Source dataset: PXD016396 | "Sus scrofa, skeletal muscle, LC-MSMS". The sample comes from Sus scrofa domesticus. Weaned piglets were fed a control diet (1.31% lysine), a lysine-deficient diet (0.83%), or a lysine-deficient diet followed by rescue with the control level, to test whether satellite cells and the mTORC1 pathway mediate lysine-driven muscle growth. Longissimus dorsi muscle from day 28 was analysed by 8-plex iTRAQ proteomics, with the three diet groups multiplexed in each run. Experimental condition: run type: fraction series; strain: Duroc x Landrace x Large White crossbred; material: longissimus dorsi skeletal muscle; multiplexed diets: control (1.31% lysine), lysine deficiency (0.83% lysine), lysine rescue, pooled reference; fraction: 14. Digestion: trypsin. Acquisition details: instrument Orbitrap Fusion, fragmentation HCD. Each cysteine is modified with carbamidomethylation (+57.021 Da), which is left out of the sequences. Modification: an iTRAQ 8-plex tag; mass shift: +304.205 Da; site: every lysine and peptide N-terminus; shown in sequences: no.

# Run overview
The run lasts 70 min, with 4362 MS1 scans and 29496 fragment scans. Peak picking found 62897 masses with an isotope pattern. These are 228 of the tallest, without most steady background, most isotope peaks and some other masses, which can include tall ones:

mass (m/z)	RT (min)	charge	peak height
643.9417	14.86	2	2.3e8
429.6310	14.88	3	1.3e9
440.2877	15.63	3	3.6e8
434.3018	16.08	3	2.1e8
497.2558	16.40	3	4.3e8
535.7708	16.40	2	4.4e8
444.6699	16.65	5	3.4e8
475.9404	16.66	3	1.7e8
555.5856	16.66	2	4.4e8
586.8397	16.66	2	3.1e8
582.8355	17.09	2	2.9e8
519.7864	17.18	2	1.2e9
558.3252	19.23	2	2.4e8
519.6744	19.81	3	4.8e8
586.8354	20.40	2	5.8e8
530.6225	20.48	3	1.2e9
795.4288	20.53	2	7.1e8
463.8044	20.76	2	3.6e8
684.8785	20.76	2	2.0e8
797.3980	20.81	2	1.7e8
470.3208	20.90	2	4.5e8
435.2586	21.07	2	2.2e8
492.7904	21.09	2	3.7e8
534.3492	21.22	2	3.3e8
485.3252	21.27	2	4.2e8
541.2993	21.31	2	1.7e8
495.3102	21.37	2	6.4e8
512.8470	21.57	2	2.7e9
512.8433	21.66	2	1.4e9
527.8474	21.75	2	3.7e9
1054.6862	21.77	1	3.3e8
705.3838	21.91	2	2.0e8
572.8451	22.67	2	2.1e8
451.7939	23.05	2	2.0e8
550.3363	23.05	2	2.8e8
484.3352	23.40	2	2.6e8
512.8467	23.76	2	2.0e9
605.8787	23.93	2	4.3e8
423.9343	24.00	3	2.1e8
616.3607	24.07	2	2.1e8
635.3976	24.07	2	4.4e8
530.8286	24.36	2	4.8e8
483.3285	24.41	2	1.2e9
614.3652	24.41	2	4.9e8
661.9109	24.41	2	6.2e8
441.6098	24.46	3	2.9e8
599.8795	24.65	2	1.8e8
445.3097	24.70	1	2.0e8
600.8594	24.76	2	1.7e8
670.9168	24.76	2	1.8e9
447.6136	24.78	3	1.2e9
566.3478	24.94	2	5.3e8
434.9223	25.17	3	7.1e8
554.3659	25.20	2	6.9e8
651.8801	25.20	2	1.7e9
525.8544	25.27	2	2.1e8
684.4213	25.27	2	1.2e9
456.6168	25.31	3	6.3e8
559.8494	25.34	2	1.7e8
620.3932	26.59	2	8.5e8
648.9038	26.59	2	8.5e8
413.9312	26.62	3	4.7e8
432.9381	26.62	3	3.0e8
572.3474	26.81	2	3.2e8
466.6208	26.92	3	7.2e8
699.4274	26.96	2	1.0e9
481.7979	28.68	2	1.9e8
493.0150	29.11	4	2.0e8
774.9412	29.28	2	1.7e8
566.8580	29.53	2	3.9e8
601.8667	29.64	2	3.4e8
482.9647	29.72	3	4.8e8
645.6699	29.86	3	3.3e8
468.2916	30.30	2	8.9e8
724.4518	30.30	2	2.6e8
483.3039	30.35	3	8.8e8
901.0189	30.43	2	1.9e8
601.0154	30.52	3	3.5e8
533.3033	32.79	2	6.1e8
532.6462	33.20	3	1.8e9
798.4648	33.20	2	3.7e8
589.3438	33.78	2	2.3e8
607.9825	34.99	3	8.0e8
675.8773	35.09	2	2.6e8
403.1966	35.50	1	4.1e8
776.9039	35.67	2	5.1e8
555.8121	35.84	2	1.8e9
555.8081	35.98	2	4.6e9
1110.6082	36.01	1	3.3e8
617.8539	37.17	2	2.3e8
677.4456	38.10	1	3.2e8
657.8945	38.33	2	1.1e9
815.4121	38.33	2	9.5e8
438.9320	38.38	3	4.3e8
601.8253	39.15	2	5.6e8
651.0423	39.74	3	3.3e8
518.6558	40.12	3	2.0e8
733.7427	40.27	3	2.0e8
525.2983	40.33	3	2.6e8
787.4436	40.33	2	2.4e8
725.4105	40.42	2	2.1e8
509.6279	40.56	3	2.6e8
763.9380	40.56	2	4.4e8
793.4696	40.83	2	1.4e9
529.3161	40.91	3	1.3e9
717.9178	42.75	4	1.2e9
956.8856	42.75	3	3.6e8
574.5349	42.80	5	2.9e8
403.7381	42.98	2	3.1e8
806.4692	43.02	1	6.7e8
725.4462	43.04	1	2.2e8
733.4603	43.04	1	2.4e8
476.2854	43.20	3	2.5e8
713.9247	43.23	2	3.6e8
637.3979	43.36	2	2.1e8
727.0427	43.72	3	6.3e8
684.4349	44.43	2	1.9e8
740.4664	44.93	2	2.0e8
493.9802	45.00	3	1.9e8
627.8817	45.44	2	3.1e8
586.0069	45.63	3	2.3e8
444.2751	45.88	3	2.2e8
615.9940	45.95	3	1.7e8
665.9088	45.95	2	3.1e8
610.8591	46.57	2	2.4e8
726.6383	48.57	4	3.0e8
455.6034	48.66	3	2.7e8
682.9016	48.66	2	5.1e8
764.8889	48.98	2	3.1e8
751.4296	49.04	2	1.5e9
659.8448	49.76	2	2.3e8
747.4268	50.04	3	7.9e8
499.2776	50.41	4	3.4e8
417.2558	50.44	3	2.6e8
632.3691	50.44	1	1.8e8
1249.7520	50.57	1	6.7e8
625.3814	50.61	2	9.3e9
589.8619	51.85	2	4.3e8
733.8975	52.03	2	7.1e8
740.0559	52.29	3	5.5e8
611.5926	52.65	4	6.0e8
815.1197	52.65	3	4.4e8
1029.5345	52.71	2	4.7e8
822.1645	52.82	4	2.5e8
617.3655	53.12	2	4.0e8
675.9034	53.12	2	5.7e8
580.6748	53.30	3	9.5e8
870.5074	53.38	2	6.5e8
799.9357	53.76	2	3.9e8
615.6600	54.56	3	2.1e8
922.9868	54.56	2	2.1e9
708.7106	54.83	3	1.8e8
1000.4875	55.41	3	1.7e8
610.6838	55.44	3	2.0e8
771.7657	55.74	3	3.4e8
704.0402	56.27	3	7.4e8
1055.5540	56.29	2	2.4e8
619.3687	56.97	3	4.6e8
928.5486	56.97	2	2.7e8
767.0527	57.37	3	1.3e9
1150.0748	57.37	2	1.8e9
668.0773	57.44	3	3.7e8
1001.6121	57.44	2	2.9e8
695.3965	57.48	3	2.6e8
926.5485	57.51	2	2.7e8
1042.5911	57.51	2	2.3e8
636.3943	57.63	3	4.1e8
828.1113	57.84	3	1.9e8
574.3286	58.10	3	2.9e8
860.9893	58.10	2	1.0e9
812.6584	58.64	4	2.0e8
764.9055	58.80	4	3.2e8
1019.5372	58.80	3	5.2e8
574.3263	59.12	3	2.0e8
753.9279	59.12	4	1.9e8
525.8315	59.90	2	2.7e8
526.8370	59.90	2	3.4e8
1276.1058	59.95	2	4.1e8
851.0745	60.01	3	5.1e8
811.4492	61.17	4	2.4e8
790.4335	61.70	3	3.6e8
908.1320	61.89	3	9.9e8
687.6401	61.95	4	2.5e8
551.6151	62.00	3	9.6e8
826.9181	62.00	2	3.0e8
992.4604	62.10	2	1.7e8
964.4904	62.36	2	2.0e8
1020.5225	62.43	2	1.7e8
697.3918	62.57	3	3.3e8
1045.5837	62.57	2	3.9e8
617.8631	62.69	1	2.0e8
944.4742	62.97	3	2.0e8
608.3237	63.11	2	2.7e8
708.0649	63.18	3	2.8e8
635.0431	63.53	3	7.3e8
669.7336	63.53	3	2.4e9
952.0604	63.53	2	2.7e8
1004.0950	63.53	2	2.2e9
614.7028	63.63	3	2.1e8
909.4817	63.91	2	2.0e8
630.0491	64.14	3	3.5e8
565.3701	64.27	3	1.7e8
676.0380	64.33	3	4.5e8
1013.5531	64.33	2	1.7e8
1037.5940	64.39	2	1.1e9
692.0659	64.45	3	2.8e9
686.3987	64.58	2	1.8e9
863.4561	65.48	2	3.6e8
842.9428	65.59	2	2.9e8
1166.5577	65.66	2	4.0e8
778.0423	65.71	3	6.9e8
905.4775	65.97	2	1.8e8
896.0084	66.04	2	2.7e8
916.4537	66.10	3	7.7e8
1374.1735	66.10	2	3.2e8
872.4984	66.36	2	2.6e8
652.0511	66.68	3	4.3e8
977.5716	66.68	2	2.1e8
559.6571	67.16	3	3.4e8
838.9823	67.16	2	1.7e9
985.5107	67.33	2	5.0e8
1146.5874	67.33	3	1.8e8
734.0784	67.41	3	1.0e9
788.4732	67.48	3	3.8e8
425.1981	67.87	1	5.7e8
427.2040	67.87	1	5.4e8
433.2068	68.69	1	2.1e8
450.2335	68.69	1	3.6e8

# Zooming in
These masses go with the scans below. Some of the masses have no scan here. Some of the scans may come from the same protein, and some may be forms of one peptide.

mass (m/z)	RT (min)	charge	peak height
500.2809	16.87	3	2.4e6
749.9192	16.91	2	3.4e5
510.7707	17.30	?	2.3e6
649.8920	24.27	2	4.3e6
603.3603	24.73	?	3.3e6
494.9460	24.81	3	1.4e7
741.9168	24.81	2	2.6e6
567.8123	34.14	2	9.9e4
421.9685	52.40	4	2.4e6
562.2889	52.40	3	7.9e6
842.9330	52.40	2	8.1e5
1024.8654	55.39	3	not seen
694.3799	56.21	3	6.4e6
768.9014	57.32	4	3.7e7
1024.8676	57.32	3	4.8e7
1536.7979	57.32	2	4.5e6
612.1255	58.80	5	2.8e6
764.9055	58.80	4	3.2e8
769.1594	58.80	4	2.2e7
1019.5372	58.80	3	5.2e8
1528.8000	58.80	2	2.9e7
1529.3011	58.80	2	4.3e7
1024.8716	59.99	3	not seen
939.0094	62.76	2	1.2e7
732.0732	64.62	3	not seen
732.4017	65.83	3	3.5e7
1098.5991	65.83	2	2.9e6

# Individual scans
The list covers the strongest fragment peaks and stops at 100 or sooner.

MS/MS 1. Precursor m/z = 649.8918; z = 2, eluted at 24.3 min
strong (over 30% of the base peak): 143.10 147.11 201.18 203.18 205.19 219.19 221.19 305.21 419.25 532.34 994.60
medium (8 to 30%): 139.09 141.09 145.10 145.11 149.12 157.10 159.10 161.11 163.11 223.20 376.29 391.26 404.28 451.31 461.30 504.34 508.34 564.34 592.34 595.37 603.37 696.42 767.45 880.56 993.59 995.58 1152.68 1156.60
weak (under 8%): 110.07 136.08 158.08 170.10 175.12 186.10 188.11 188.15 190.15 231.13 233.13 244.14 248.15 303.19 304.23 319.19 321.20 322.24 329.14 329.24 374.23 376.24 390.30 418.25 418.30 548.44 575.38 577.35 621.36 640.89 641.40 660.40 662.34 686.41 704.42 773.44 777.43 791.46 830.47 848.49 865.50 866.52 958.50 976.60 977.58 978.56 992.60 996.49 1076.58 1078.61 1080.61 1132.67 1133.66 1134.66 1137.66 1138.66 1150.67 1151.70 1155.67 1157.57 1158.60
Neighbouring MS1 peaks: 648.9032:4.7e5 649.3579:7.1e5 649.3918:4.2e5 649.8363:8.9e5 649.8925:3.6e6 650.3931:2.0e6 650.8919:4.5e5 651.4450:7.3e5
Marked peaks:
  391.26 a1
  419.25 b1
  451.31 y1
  504.34 a2
  508.34 y2
  532.34 b2
  575.38 a3
  595.37 y3
  603.37 b3
  640.89 parent-H2O++
  686.41 b4-H2O
  696.42 y4
  704.42 b4
  767.45 y5
  773.44 b5-H2O
  791.46 b5
Proposed sequence: NIATSGK, 90%
Source protein: Alpha-1,4 glucan phosphorylase (A0A8D1BTD3)

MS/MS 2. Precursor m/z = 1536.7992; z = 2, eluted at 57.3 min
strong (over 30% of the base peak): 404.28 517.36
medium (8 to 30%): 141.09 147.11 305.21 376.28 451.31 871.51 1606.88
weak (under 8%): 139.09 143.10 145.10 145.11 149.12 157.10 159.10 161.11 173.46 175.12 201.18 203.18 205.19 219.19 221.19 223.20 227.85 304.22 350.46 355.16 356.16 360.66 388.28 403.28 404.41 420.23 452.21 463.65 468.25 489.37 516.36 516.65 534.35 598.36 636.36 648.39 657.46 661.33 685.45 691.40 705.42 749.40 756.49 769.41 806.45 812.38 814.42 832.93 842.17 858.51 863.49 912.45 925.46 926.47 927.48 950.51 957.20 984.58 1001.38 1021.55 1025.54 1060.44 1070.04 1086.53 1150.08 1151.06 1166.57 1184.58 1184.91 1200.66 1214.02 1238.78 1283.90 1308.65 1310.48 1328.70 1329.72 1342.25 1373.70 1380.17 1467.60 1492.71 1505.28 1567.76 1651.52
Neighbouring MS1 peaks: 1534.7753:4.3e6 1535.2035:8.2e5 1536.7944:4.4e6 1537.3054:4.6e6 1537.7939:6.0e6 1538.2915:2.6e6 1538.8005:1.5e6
Marked peaks:
  355.16 int(PAAD)
  376.28 a1
  404.28 b1
  451.31 y1
  489.37 a2
  517.36 b2
  534.35 y2-CH4SO
  598.36 y2
  648.39 y3-CH4SO
  657.46 a4
  685.45 b4
  705.42 y4-CH4SO
  756.49 b5
  769.41 y4
  863.49 y6-CH4SO
  871.51 b6
  927.48 y6
  950.51 y7-CH4SO
  984.58 b7
  1021.55 y8-CH4SO
  1200.66 b9
  1308.65 y11-CH4SO
  1328.70 b10
Proposed sequence: VIPAADLSEQISTAGTEASGTGNM[Oxidation]K, 90%
Source protein: Alpha-1,4 glucan phosphorylase (A0A8D1BTD3)

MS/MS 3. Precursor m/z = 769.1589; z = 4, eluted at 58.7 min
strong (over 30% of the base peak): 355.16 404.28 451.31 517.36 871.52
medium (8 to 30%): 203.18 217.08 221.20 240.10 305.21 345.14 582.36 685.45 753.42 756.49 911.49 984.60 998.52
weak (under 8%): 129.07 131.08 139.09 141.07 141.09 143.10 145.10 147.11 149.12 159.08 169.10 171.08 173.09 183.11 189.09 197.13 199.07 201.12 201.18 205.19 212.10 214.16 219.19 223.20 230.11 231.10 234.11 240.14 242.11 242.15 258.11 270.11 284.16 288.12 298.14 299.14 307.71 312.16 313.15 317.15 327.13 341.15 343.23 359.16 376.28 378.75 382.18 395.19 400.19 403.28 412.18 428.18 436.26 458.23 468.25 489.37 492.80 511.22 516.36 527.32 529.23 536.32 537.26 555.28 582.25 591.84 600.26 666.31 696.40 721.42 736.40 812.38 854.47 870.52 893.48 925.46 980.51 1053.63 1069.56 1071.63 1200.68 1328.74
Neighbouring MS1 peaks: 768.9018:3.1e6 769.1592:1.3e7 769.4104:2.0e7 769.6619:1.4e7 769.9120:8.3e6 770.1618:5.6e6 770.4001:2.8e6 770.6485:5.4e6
Marked peaks:
  129.07 int(AG)
  131.08 int(GT-CO)
  141.07 int(GT-H2O)
  159.08 int(GT)
  169.10 int(PA)
  171.08 int(ST-H2O)
  173.09 int(TA)
  183.11 int(LS-H2O)
  189.09 int(ST)
  199.07 int(SE-H2O)
  201.12 int(LS)
  212.10 int(TAG-H2O)
  214.16 int(QI-CO)
  217.08 int(SE)
  230.11 int(TAG)
  231.10 int(TE)
  240.10 int(EQ-H2O)
  240.14 int(PAA)
  242.15 int(QI)
  258.11 int(EQ)
  270.11 int(GTE-H2O)
  288.12 int(GTE)
  317.15 int(STAG)
  327.13 int(SEQ-H2O)
  345.14 int(SEQ)
  355.16 int(PAAD)
  359.16 int(AGTE)
  376.28 a1
  404.28 b1
  451.31 y1
  489.37 a2
  517.36 b2
  685.45 b4
  756.49 b5
  871.52 b6
  984.60 b7
  1053.63 b8-H2O
  1071.63 b8
  1200.68 b9
  1328.74 b10
Proposed sequence: VIPAADLSEQISTAGTEASGTGNM[Oxidation]K picked at isotope +1, 85%
Source protein: Alpha-1,4 glucan phosphorylase (A0A8D1BTD3)

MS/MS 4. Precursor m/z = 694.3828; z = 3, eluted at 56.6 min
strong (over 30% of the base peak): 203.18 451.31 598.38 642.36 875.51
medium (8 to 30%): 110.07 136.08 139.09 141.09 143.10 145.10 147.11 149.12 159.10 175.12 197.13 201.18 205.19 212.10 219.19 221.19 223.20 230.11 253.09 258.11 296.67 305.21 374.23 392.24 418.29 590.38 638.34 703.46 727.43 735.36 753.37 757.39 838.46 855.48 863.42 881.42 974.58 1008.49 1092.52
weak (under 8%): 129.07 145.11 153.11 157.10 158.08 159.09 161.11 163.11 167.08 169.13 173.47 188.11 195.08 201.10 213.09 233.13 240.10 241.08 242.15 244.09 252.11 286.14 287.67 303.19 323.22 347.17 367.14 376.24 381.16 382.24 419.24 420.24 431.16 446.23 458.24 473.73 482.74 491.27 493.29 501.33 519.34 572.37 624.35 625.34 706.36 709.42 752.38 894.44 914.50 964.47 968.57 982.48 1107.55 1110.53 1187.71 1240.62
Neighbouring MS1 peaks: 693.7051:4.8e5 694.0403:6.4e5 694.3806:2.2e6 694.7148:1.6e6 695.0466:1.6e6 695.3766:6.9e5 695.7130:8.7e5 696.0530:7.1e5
Marked peaks:
  110.07 immonium H
  175.12 y1
  242.15 int(AIG)
  286.14 int(IGD)
  347.17 y3
  367.14 int(NHD)
  418.29 b1
  446.23 y4
  501.33 b2-H2O
  519.34 b2
  572.37 b3-H2O
  590.38 b3
  624.35 y6-H2O
  625.34 y6-NH3
  642.36 y6
  703.46 b4
  757.39 y7
  875.51 b6
  894.44 y8
  974.58 b7
  1008.49 y9
  1107.55 y10
  1187.71 b9
Proposed sequence: ITAIGDVVNHDPVVGDR, 99%
Source protein: Alpha-1,4 glucan phosphorylase (A0A8D1BTD3)

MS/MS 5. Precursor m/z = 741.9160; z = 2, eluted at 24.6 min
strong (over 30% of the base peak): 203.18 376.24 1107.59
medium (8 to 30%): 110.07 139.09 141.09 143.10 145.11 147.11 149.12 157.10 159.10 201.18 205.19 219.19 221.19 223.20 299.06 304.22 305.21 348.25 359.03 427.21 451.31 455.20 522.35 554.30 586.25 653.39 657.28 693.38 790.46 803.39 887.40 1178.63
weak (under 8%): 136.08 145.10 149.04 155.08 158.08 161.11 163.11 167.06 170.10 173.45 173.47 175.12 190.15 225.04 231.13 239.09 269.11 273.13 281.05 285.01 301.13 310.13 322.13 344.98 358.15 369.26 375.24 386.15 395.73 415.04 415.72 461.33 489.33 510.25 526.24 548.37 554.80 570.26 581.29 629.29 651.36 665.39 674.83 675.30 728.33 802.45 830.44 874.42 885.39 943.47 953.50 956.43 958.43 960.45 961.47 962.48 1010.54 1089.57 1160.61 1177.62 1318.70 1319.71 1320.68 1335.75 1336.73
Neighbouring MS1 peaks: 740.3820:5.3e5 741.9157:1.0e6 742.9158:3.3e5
Marked peaks:
  110.07 immonium H
  136.08 immonium Y
  348.25 a1
  358.15 int(GYH)
  376.24 b1
  395.73 y4++
  415.72 b5++
  451.31 y1
  522.35 y2
  554.30 y7++
  653.39 y3
  657.28 int(PGYHMA)
  665.39 a4
  693.38 b4
  790.46 y4
  830.44 b5
  943.47 b6-H2O
  953.50 y5
  961.47 b6
  1010.54 y6
  1107.59 y7
Proposed sequence: APGYHMAK, 99%
Source protein: Alpha-1,4 glucan phosphorylase (A0A8D1BTD3)

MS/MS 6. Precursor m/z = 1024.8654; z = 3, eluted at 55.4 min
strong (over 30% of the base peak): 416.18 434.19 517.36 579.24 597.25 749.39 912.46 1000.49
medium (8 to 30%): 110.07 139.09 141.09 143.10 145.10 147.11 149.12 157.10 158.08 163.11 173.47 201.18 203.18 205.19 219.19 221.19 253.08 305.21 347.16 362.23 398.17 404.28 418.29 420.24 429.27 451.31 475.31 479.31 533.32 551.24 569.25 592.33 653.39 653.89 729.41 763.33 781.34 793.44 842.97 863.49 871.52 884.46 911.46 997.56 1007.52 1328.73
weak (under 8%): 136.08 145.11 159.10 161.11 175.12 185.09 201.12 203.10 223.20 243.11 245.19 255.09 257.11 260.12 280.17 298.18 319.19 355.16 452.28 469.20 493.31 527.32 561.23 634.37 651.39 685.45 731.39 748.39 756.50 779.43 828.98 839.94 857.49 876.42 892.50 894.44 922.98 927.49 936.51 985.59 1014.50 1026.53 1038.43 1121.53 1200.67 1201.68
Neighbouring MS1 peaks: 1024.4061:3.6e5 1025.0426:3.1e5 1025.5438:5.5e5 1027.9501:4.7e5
The same neutral mass as scan 2, at another charge, but 2 min earlier. The peaks in common include that scan's b2, b4, b5, b6, b9, b10, y1 and y6.
Marked peaks:
  305.21 whole tag
  404.28 b1
  451.31 y1
  517.36 b2
  685.45 b4
  756.50 b5
  871.52 b6
  927.49 y6
  1014.50 y7
  1200.67 b9
  1201.68 b9 M+1
  1328.73 b10
Proposed sequence: VIPAADLSEQISTAGTEASGTGNM[Oxidation]K, 90%
Source protein: Alpha-1,4 glucan phosphorylase (A0A8D1BTD3)

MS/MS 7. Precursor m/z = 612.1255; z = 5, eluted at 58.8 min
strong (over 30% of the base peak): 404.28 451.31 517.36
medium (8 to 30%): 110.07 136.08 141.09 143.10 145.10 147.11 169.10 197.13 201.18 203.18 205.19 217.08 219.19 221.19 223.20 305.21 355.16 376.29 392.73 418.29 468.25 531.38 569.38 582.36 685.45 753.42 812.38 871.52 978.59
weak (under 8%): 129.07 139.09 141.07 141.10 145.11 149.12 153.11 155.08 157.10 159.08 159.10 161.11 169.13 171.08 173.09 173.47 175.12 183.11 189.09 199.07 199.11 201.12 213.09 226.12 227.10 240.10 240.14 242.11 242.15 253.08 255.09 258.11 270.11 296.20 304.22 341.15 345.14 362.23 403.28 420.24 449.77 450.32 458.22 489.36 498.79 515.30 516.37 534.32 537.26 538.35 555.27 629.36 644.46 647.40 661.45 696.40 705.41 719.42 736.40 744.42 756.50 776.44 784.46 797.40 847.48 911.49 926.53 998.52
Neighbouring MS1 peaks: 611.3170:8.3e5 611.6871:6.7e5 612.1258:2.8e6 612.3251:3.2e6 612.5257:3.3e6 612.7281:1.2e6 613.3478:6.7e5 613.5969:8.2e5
Relative to scan 6, the neutral mass is about 15.98 Da lighter. Recurring here: that scan's b1, b2, b4, b5, b6 and y1. Shifted by that mass: scan 6's y6 to 911.49, y7 to 998.52.
Marked peaks:
  240.14 int(PAA)
  258.11 int(AAD)
  345.14 int(SEQ)
  355.16 int(PAAD)
  376.29 a1
  404.28 b1
  451.31 y1
  458.22 int(LSEQ)
  489.36 a2
  517.36 b2
  555.27 int(PAADLS)
  582.36 y2
  685.45 b4
  696.40 y3
  736.40 y4-NH3
  753.42 y4
  756.50 b5
  871.52 b6
  911.49 y6
  998.52 y7
Proposed sequence: VIPAADLSEQISTAGTEASGTGNMK, 90%
Source protein: Alpha-1,4 glucan phosphorylase (A0A8D1BTD3)

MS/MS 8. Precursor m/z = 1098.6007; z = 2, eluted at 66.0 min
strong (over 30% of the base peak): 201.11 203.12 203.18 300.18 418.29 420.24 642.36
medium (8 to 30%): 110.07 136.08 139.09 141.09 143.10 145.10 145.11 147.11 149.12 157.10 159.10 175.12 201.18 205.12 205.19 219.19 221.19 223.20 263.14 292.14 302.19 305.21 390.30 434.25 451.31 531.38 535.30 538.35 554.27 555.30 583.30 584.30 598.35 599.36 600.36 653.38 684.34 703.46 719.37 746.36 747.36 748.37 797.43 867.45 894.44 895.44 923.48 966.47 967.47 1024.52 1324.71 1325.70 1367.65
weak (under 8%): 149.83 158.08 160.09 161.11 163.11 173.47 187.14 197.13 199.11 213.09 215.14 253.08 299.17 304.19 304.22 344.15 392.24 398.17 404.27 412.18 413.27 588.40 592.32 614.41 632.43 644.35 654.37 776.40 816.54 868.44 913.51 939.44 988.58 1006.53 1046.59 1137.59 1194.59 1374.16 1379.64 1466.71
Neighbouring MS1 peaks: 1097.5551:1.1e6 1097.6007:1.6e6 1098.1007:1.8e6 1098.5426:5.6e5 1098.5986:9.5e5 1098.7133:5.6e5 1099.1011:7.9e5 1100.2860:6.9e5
Marked peaks:
  110.07 immonium H
  175.12 y1
  390.30 a1
  418.29 b1
  531.38 b2
  614.41 b3-H2O
  632.43 b3
  642.36 y6
  703.46 b4
  816.54 b5
  894.44 y8
  895.44 y8 M+1
  988.58 b7
  1379.64 y13
Proposed sequence: LITAIGDVVN[Deamidated]HDPVVGDR picked at isotope +1, 90%
Source protein: Alpha-1,4 glucan phosphorylase (A0A8D1BTD3)

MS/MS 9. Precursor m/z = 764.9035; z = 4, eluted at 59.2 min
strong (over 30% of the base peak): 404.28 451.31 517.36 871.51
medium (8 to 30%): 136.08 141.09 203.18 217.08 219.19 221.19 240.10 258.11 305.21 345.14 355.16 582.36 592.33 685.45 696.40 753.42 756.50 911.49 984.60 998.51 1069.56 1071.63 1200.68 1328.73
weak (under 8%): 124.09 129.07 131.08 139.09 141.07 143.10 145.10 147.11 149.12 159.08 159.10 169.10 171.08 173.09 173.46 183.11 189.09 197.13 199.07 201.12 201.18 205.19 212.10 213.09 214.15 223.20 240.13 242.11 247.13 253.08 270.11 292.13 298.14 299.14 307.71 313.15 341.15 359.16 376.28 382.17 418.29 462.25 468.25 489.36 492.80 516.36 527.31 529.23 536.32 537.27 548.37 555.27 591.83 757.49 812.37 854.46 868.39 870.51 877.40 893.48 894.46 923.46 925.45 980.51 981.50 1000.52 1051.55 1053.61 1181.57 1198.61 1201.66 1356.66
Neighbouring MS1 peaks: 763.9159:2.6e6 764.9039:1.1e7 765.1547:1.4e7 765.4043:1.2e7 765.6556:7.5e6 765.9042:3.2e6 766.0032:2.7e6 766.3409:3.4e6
The same neutral mass as scan 7, in a different charge state and at about the same time. Shared peaks include scan 7's b5, b6, y1, y2, y3, y4, y6 and y7.
Marked peaks:
  129.07 int(AG)
  131.08 int(GT-CO)
  141.07 int(GT-H2O)
  159.08 int(GT)
  169.10 int(PA)
  171.08 int(ST-H2O)
  173.09 int(TA)
  183.11 int(LS-H2O)
  189.09 int(ST)
  199.07 int(SE-H2O)
  201.12 int(LS)
  217.08 int(SE)
  240.13 int(PAA)
  305.21 whole tag
  345.14 int(SEQ)
  355.16 int(PAAD)
  359.16 int(AGTE)
  376.28 a1
  404.28 b1
  451.31 y1
  489.36 a2
  517.36 b2
  582.36 y2
  685.45 b4
  696.40 y3
  753.42 y4
  756.50 b5
  854.46 y5
  871.51 b6
  893.48 y6-H2O
  894.46 y6-NH3
  911.49 y6
  980.51 y7-H2O
  981.50 y7-NH3
  984.60 b7
  998.51 y7
  1051.55 y8-H2O
  1053.61 b8-H2O
  1069.56 y8
  1071.63 b8
  1181.57 y9-NH3
  1198.61 y9
  1200.68 b9
  1328.73 b10
  1356.66 y11
Proposed sequence: VIPAADLSEQISTAGTEASGTGNMK, 99%
Source protein: Alpha-1,4 glucan phosphorylase (A0A8D1BTD3)

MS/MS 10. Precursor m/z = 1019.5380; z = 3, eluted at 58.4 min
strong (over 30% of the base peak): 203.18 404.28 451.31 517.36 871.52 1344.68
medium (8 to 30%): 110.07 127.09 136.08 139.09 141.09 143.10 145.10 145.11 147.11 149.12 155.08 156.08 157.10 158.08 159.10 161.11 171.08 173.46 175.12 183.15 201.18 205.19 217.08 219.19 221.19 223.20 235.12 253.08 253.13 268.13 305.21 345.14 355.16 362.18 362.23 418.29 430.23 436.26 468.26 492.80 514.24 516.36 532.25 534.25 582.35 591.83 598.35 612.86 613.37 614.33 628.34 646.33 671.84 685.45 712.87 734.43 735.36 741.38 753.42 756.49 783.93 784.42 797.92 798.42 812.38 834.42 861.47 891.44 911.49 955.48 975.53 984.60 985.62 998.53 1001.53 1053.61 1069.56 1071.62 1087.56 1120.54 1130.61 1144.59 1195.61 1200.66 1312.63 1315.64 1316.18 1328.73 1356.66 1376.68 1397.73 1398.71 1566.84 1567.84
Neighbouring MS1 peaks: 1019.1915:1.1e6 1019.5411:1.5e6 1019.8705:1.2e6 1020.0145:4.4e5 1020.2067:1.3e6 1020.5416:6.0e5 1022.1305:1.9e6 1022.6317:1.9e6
Same neutral mass as scan 7, at another charge and at about the same time. The peaks in common include that scan's b4, b5, b6, y1, y2, y4, y6 and y7.
Marked peaks:
  345.14 int(SEQ)
  355.16 int(PAAD)
  404.28 b1
  430.23 int(QIST)
  451.31 y1
  517.36 b2
  582.35 y2
  685.45 b4
  753.42 y4
  756.49 b5
  871.52 b6
  911.49 y6
  984.60 b7
  998.53 y7
  1053.61 b8-H2O
  1069.56 y8
  1071.62 b8
  1200.66 b9
  1328.73 b10
  1356.66 y11
Proposed sequence: VIPAADLSEQISTAGTEASGTGNMK, 99%
Source protein: Alpha-1,4 glucan phosphorylase (A0A8D1BTD3)

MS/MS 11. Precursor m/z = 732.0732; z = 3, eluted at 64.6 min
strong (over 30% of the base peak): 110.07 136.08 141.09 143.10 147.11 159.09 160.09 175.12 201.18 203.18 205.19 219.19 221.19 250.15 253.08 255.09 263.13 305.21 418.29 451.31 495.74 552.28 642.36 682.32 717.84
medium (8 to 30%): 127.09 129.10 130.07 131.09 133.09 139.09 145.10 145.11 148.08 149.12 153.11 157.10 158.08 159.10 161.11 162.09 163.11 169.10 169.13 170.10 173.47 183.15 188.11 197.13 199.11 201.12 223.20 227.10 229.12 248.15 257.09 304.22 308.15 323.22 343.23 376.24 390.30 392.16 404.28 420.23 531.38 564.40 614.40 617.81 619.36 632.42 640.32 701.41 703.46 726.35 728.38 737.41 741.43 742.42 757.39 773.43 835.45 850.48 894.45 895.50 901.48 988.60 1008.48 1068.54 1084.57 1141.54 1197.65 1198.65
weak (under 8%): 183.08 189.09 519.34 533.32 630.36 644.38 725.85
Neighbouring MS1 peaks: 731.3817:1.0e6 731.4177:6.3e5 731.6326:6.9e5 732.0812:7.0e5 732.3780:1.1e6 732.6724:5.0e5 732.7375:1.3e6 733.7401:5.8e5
Compared with scan 4, this peptide measures about 113.07 Da heavier. Recurring here: that scan's b1, y1, y6, y7, y8 and y9. Moved by the same mass: scan 4's b2 to 632.42 (b3 here), b3 to 703.46 (b4 here), b6 to 988.60 (b7 here).
Marked peaks:
  110.07 immonium H
  175.12 y1
  390.30 a1
  418.29 b1
  495.74 y9-H2O++
  531.38 b2
  632.42 b3
  642.36 y6
  703.46 b4
  757.39 y7
  894.45 y8
  988.60 b7
  1008.48 y9
Proposed sequence: LITAIGDVVNHDPVVGDR, 85%
Source protein: Alpha-1,4 glucan phosphorylase (A0A8D1BTD3)

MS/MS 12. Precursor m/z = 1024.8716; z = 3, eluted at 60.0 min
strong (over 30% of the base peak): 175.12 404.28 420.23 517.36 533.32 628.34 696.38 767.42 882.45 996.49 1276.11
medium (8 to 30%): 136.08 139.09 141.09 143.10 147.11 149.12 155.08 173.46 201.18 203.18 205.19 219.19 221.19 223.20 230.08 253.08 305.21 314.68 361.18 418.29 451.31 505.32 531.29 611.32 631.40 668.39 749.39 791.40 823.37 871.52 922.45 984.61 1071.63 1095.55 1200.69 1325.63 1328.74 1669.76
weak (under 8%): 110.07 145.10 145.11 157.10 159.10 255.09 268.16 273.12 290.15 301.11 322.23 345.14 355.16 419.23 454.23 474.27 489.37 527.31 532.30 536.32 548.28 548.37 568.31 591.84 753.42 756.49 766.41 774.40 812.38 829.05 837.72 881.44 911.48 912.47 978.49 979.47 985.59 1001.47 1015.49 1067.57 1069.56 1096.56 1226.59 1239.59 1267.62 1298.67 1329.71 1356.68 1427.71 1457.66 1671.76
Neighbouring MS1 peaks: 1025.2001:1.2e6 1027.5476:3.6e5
The same neutral mass as scan 2, in a different charge state, but 3 min later. Recurring here: scan 2's b1, b2, b5, b6 and y1.
Marked peaks:
  305.21 whole tag
  404.28 b1
  451.31 y1
  489.37 a2
  517.36 b2
  756.49 b5
  871.52 b6
  984.61 b7
  996.49 y7-H2O
  1001.47 y17++
  1071.63 b8
  1200.69 b9
  1328.74 b10
Proposed sequence: VIPAADLSEQISTAGTEASGTGNM[Oxidation]K, 90%
Source protein: Alpha-1,4 glucan phosphorylase (A0A8D1BTD3)

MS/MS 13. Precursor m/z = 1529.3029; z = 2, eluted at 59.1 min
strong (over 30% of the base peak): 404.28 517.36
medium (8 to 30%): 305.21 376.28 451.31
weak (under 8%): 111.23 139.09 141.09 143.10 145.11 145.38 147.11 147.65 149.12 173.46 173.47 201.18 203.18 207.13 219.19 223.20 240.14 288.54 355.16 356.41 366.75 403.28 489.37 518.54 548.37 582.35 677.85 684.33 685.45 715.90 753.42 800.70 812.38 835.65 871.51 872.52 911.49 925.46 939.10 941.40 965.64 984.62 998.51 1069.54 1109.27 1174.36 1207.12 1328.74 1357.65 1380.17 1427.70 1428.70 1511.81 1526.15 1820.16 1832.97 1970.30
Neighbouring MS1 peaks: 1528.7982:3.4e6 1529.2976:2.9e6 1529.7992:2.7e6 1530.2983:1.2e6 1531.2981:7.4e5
Marked peaks:
  305.21 whole tag
  376.28 a1
  404.28 b1
  451.31 y1
  489.37 a2
  517.36 b2
  582.35 y2
  685.45 b4
  753.42 y4
  871.51 b6
  911.49 y6
  998.51 y7
  1069.54 y8
  1328.74 b10
  1427.70 y12
  1428.70 y12 M+1
  1511.81 b12-NH3
Proposed sequence: VIPAADLSEQISTAGTEASGTGNMK picked at isotope +1, 99%
Source protein: Alpha-1,4 glucan phosphorylase (A0A8D1BTD3)

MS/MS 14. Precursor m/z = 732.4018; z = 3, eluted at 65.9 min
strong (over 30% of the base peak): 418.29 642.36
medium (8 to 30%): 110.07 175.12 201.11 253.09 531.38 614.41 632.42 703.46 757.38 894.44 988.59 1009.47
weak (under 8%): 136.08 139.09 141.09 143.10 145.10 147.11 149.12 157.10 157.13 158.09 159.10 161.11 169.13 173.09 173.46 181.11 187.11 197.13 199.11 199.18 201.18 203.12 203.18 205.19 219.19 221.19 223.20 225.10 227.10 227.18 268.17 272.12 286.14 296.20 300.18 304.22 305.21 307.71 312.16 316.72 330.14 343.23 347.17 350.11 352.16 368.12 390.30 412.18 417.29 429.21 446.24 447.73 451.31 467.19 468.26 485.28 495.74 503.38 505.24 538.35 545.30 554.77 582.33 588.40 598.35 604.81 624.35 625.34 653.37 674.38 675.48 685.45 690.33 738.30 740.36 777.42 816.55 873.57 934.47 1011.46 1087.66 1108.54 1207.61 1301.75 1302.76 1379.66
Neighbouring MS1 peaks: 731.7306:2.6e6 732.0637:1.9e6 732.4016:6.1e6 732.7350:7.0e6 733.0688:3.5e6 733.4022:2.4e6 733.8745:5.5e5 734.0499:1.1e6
Against scan 11, this peptide measures about 0.99 Da heavier. Recurring here: scan 11's b2, b3, b4, b7, y1, y6, y7 and y8. Shifted by that mass: scan 11's y9 to 1009.47.
Marked peaks:
  110.07 immonium H
  145.10 int(TA-CO)
  157.10 int(VG)
  158.09 y1-NH3
  169.13 int(PV-CO)
  173.09 int(TA)
  175.12 y1
  197.13 int(PV)
  225.10 int(N[Deamidated]H-CO)
  253.09 int(N[Deamidated]H)
  272.12 int(GDV)
  286.14 int(IGD)
  296.20 int(PVV)
  330.14 y3-NH3
  347.17 y3
  352.16 int(VN[Deamidated]H)
  368.12 int(N[Deamidated]HD)
  390.30 a1
  418.29 b1
  429.21 y4-NH3
  446.24 y4
  447.73 y8++
  467.19 int(VN[Deamidated]HD)
  503.38 a2
  505.24 y9++
  531.38 b2
  545.30 y5
  554.77 y10++
  614.41 b3-H2O
  624.35 y6-H2O
  625.34 y6-NH3
  632.42 b3
  642.36 y6
  685.45 b4-H2O
  690.33 y13++
  703.46 b4
  740.36 y7-NH3
  757.38 y7
  777.42 b12++
  816.55 b5
  873.57 b6
  894.44 y8
  988.59 b7
  1009.47 y9
  1087.66 b8
  1108.54 y10
  1207.61 y11
  1301.75 b10
  1379.66 y13
Proposed sequence: LITAIGDVVN[Deamidated]HDPVVGDR, 99%
Source protein: Alpha-1,4 glucan phosphorylase (A0A8D1BTD3)

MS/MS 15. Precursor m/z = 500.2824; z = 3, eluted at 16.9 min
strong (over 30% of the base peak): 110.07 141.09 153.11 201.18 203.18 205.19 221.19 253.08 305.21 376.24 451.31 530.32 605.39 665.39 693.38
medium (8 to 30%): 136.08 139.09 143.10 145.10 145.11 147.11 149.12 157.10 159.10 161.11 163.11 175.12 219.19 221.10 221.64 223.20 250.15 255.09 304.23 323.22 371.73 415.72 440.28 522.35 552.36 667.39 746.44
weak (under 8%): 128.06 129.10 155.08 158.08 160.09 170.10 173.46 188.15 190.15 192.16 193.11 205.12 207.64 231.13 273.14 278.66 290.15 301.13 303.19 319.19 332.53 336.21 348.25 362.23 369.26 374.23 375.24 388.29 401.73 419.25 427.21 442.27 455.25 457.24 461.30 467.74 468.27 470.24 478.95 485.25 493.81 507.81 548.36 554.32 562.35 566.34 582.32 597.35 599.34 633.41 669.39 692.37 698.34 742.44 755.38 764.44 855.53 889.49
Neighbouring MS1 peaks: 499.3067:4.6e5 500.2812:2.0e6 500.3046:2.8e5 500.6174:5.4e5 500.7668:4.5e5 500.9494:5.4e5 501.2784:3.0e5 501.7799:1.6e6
Relative to scan 5, this peptide measures about 16.01 Da heavier. Shared peaks include that scan's b1, b4, b5++, y1 and y2. Shifted by that mass: scan 5's y3 to 669.39.
Marked peaks:
  110.07 immonium H
  136.08 immonium Y
  305.21 whole tag
  348.25 a1
  376.24 b1
  415.72 b5++
  451.31 y1
  478.95 parent-CH4SO+++
  485.25 y5++
  522.35 y2
  530.32 b3
  605.39 y3-CH4SO
  665.39 a4
  669.39 y3
  693.38 b4
  742.44 y4-CH4SO
Proposed sequence: APGYHM[Oxidation]AK, 98%
Source protein: Alpha-1,4 glucan phosphorylase (A0A8D1BTD3)

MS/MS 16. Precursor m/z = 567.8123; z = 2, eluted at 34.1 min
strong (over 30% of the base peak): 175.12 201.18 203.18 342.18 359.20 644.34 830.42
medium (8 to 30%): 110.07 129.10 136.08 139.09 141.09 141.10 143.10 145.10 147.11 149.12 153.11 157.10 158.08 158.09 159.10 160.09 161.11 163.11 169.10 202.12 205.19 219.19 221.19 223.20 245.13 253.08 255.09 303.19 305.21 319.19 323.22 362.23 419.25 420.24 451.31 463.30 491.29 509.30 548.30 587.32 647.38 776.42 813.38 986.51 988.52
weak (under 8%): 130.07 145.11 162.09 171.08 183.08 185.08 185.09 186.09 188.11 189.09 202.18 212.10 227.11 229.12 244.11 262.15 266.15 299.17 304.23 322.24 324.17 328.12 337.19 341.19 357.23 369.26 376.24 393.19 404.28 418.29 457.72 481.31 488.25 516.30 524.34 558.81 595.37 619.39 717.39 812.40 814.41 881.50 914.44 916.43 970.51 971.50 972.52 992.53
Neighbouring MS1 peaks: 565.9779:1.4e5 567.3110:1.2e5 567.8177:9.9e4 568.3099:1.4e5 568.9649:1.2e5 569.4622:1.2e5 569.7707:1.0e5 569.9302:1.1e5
Marked peaks:
  158.09 y1-NH3
  175.12 y1
  245.13 y2-NH3
  262.15 y2
  341.19 y3-H2O
  342.18 y3-NH3
  359.20 y3
  463.30 a1
  488.25 y4
  491.29 b1
  558.81 parent-H2O++
  587.32 y5
  619.39 a3
  644.34 y6
  647.38 b3
  776.42 b4
Proposed sequence: WGVEPSR, 99%
Source protein: Alpha-1,4 glucan phosphorylase (A0A8D1BTD3)

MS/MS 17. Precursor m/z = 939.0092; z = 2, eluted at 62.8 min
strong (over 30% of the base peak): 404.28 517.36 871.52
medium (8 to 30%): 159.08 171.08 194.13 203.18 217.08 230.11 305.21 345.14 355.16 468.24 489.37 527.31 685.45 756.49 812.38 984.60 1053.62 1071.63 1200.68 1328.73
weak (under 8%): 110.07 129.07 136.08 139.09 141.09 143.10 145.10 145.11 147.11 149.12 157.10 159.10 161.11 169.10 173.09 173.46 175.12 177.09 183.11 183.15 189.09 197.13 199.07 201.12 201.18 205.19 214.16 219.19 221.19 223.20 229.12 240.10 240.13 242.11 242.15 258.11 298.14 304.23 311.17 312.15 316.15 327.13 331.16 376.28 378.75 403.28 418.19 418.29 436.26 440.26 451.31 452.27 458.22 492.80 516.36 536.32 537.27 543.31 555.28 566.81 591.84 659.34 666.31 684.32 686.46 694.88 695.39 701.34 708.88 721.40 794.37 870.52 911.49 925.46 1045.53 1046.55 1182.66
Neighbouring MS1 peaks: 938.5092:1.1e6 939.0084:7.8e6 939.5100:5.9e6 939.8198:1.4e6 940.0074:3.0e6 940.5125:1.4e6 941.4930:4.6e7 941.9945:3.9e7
Compared with scan 9, the neutral mass is about 1179.58 Da lighter. Shared peaks include scan 9's b2, b4, b5, b6, b7, b8, b9 and b10. Moved by the same mass: scan 9's y11 to 177.09 (y2 here).
Marked peaks:
  129.07 int(AG)
  159.08 y2-H2O
  169.10 int(PA)
  171.08 int(ST-H2O)
  173.09 int(TA)
  177.09 y2
  183.11 int(LS-H2O)
  189.09 int(ST)
  199.07 int(SE-H2O)
  201.12 int(LS)
  214.16 int(QI-CO)
  217.08 int(SE)
  229.12 int(DL)
  230.11 y3-H2O
  240.10 int(EQ-H2O)
  240.13 int(PAA)
  242.15 int(QI)
  258.11 int(EQ)
  298.14 int(DLS-H2O)
  316.15 int(DLS)
  327.13 int(SEQ-H2O)
  331.16 y4-H2O
  345.14 int(SEQ)
  355.16 int(PAAD)
  376.28 a1
  404.28 b1
  418.19 y5-H2O
  458.22 int(LSEQ)
  468.24 int(PAADL)
  489.37 a2
  517.36 b2
  685.45 b4
  756.49 b5
  871.52 b6
  984.60 b7
  1053.62 b8-H2O
  1071.63 b8
  1182.66 b9-H2O
  1200.68 b9
  1328.73 b10
Proposed sequence: VIPAADLSEQISTAGT, 99%
Source protein: Alpha-1,4 glucan phosphorylase (A0A8D1BTD3)

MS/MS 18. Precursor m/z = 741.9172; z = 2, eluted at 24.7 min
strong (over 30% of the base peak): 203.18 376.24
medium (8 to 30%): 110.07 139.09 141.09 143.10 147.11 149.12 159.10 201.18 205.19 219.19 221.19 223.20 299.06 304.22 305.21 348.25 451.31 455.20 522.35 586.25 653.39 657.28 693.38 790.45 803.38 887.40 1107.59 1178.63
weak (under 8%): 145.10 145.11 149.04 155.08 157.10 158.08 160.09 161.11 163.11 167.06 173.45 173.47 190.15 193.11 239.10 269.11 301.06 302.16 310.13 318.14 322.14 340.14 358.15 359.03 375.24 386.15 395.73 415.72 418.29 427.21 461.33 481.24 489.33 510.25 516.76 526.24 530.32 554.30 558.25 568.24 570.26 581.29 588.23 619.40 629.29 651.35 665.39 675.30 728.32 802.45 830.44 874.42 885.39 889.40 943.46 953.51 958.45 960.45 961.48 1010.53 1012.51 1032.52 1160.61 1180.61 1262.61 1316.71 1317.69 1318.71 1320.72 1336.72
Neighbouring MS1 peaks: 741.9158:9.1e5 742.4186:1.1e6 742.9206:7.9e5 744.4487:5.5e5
Same precursor as scan 5 and at about the same time. Recurring here: that scan's y2, y3, y4, y4++, y5, y6, y7 and y7++.
Marked peaks:
  110.07 immonium H
  318.14 int(PGY)
  340.14 int(HMA)
  348.25 a1
  358.15 int(GYH)
  376.24 b1
  395.73 y4++
  415.72 b5++
  451.31 y1
  481.24 b6++
  516.76 b7++
  522.35 y2
  530.32 b3
  554.30 y7++
  653.39 y3
  657.28 int(PGYHMA)
  665.39 a4
  693.38 b4
  790.45 y4
  802.45 a5
  830.44 b5
  943.46 b6-H2O
  953.51 y5
  961.48 b6
  1010.53 y6
  1032.52 b7
  1107.59 y7
Proposed sequence: APGYHMAK, 99%
Source protein: Alpha-1,4 glucan phosphorylase (A0A8D1BTD3)

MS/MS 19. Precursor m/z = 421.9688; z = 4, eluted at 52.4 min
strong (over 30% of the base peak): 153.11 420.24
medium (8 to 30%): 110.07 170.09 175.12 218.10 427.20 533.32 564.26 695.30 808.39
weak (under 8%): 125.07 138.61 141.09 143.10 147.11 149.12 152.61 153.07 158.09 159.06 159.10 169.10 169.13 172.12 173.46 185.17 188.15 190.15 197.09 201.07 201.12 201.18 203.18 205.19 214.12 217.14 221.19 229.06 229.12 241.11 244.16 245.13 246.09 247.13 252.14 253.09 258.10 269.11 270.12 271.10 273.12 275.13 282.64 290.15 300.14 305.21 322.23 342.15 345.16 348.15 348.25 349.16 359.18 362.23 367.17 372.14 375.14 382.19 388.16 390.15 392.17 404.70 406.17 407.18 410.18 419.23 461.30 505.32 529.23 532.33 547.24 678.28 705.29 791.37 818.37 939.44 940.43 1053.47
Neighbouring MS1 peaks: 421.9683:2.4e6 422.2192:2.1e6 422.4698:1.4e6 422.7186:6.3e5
Marked peaks:
  110.07 immonium H
  158.09 y1-NH3
  175.12 y1
  214.12 int(VN)
  217.14 int(ML-CO)
  218.10 int(NM-CO)
  241.11 int(MH-CO)
  245.13 int(ML)
  246.09 int(NM)
  247.13 int(HH-CO)
  253.09 int(HD)
  269.11 int(MH)
  273.12 y2-NH3
  275.13 int(HH)
  282.64 y4++
  290.15 y2
  345.16 int(VNM)
  359.18 int(NML)
  382.19 int(LMH)
  390.15 int(HHD)
  404.70 y6++
  406.17 int(MHH)
  410.18 y3-NH3
  427.20 y3
  505.32 a2
  533.32 b2
  547.24 y4-NH3
  564.26 y4
  678.28 y5-NH3
  695.30 y5
  791.37 y6-NH3
  808.39 y6
  939.44 y7
  1053.47 y8
Proposed sequence: DIVNMLMHHDR, 99%
Source protein: Alpha-1,4 glucan phosphorylase (A0A8D1BTD3)

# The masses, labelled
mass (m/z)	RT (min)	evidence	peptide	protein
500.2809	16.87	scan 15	APGYHM[Oxidation]AK	Alpha-1,4 glucan phosphorylase (A0A8D1BTD3)
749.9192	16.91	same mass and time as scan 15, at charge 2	APGYHM[Oxidation]AK	Alpha-1,4 glucan phosphorylase (A0A8D1BTD3)
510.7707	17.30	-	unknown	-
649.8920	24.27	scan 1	NIATSGK	Alpha-1,4 glucan phosphorylase (A0A8D1BTD3)
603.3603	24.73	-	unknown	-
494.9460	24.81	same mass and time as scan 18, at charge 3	APGYHMAK	Alpha-1,4 glucan phosphorylase (A0A8D1BTD3)
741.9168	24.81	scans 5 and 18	APGYHMAK	Alpha-1,4 glucan phosphorylase (A0A8D1BTD3)
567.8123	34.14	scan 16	WGVEPSR	Alpha-1,4 glucan phosphorylase (A0A8D1BTD3)
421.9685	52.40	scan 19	DIVNMLMHHDR	Alpha-1,4 glucan phosphorylase (A0A8D1BTD3)
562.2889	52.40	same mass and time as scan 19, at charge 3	DIVNMLMHHDR	Alpha-1,4 glucan phosphorylase (A0A8D1BTD3)
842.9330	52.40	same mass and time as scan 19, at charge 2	DIVNMLMHHDR	Alpha-1,4 glucan phosphorylase (A0A8D1BTD3)
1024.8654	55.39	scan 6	VIPAADLSEQISTAGTEASGTGNM[Oxidation]K	Alpha-1,4 glucan phosphorylase (A0A8D1BTD3)
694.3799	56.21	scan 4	ITAIGDVVNHDPVVGDR	Alpha-1,4 glucan phosphorylase (A0A8D1BTD3)
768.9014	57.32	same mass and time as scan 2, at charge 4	VIPAADLSEQISTAGTEASGTGNM[Oxidation]K	Alpha-1,4 glucan phosphorylase (A0A8D1BTD3)
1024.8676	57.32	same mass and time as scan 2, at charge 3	VIPAADLSEQISTAGTEASGTGNM[Oxidation]K	Alpha-1,4 glucan phosphorylase (A0A8D1BTD3)
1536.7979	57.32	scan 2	VIPAADLSEQISTAGTEASGTGNM[Oxidation]K	Alpha-1,4 glucan phosphorylase (A0A8D1BTD3)
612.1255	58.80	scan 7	VIPAADLSEQISTAGTEASGTGNMK	Alpha-1,4 glucan phosphorylase (A0A8D1BTD3)
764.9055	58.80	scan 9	VIPAADLSEQISTAGTEASGTGNMK	Alpha-1,4 glucan phosphorylase (A0A8D1BTD3)
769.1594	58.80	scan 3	VIPAADLSEQISTAGTEASGTGNM[Oxidation]K picked at isotope +1	Alpha-1,4 glucan phosphorylase (A0A8D1BTD3)
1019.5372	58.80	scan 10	VIPAADLSEQISTAGTEASGTGNMK	Alpha-1,4 glucan phosphorylase (A0A8D1BTD3)
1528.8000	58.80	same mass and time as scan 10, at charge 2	VIPAADLSEQISTAGTEASGTGNMK	Alpha-1,4 glucan phosphorylase (A0A8D1BTD3)
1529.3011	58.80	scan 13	VIPAADLSEQISTAGTEASGTGNMK picked at isotope +1	Alpha-1,4 glucan phosphorylase (A0A8D1BTD3)
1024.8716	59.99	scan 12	VIPAADLSEQISTAGTEASGTGNM[Oxidation]K	Alpha-1,4 glucan phosphorylase (A0A8D1BTD3)
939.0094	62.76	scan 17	VIPAADLSEQISTAGT	Alpha-1,4 glucan phosphorylase (A0A8D1BTD3)
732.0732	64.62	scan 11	LITAIGDVVNHDPVVGDR	Alpha-1,4 glucan phosphorylase (A0A8D1BTD3)
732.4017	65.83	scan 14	LITAIGDVVN[Deamidated]HDPVVGDR	Alpha-1,4 glucan phosphorylase (A0A8D1BTD3)
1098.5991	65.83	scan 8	LITAIGDVVN[Deamidated]HDPVVGDR picked at isotope +1	Alpha-1,4 glucan phosphorylase (A0A8D1BTD3)

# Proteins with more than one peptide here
- Scans 1, 2, 3, 4, 5, 6, 7, 8, 9, 10, 11, 12, 13, 14, 15, 16, 17, 18 and 19: 8 peptides of Alpha-1,4 glucan phosphorylase (A0A8D1BTD3). These scans cover residues 645-652, 657-674, 691-715, 795-805, 839-845 and 860-866 of its 876 residues.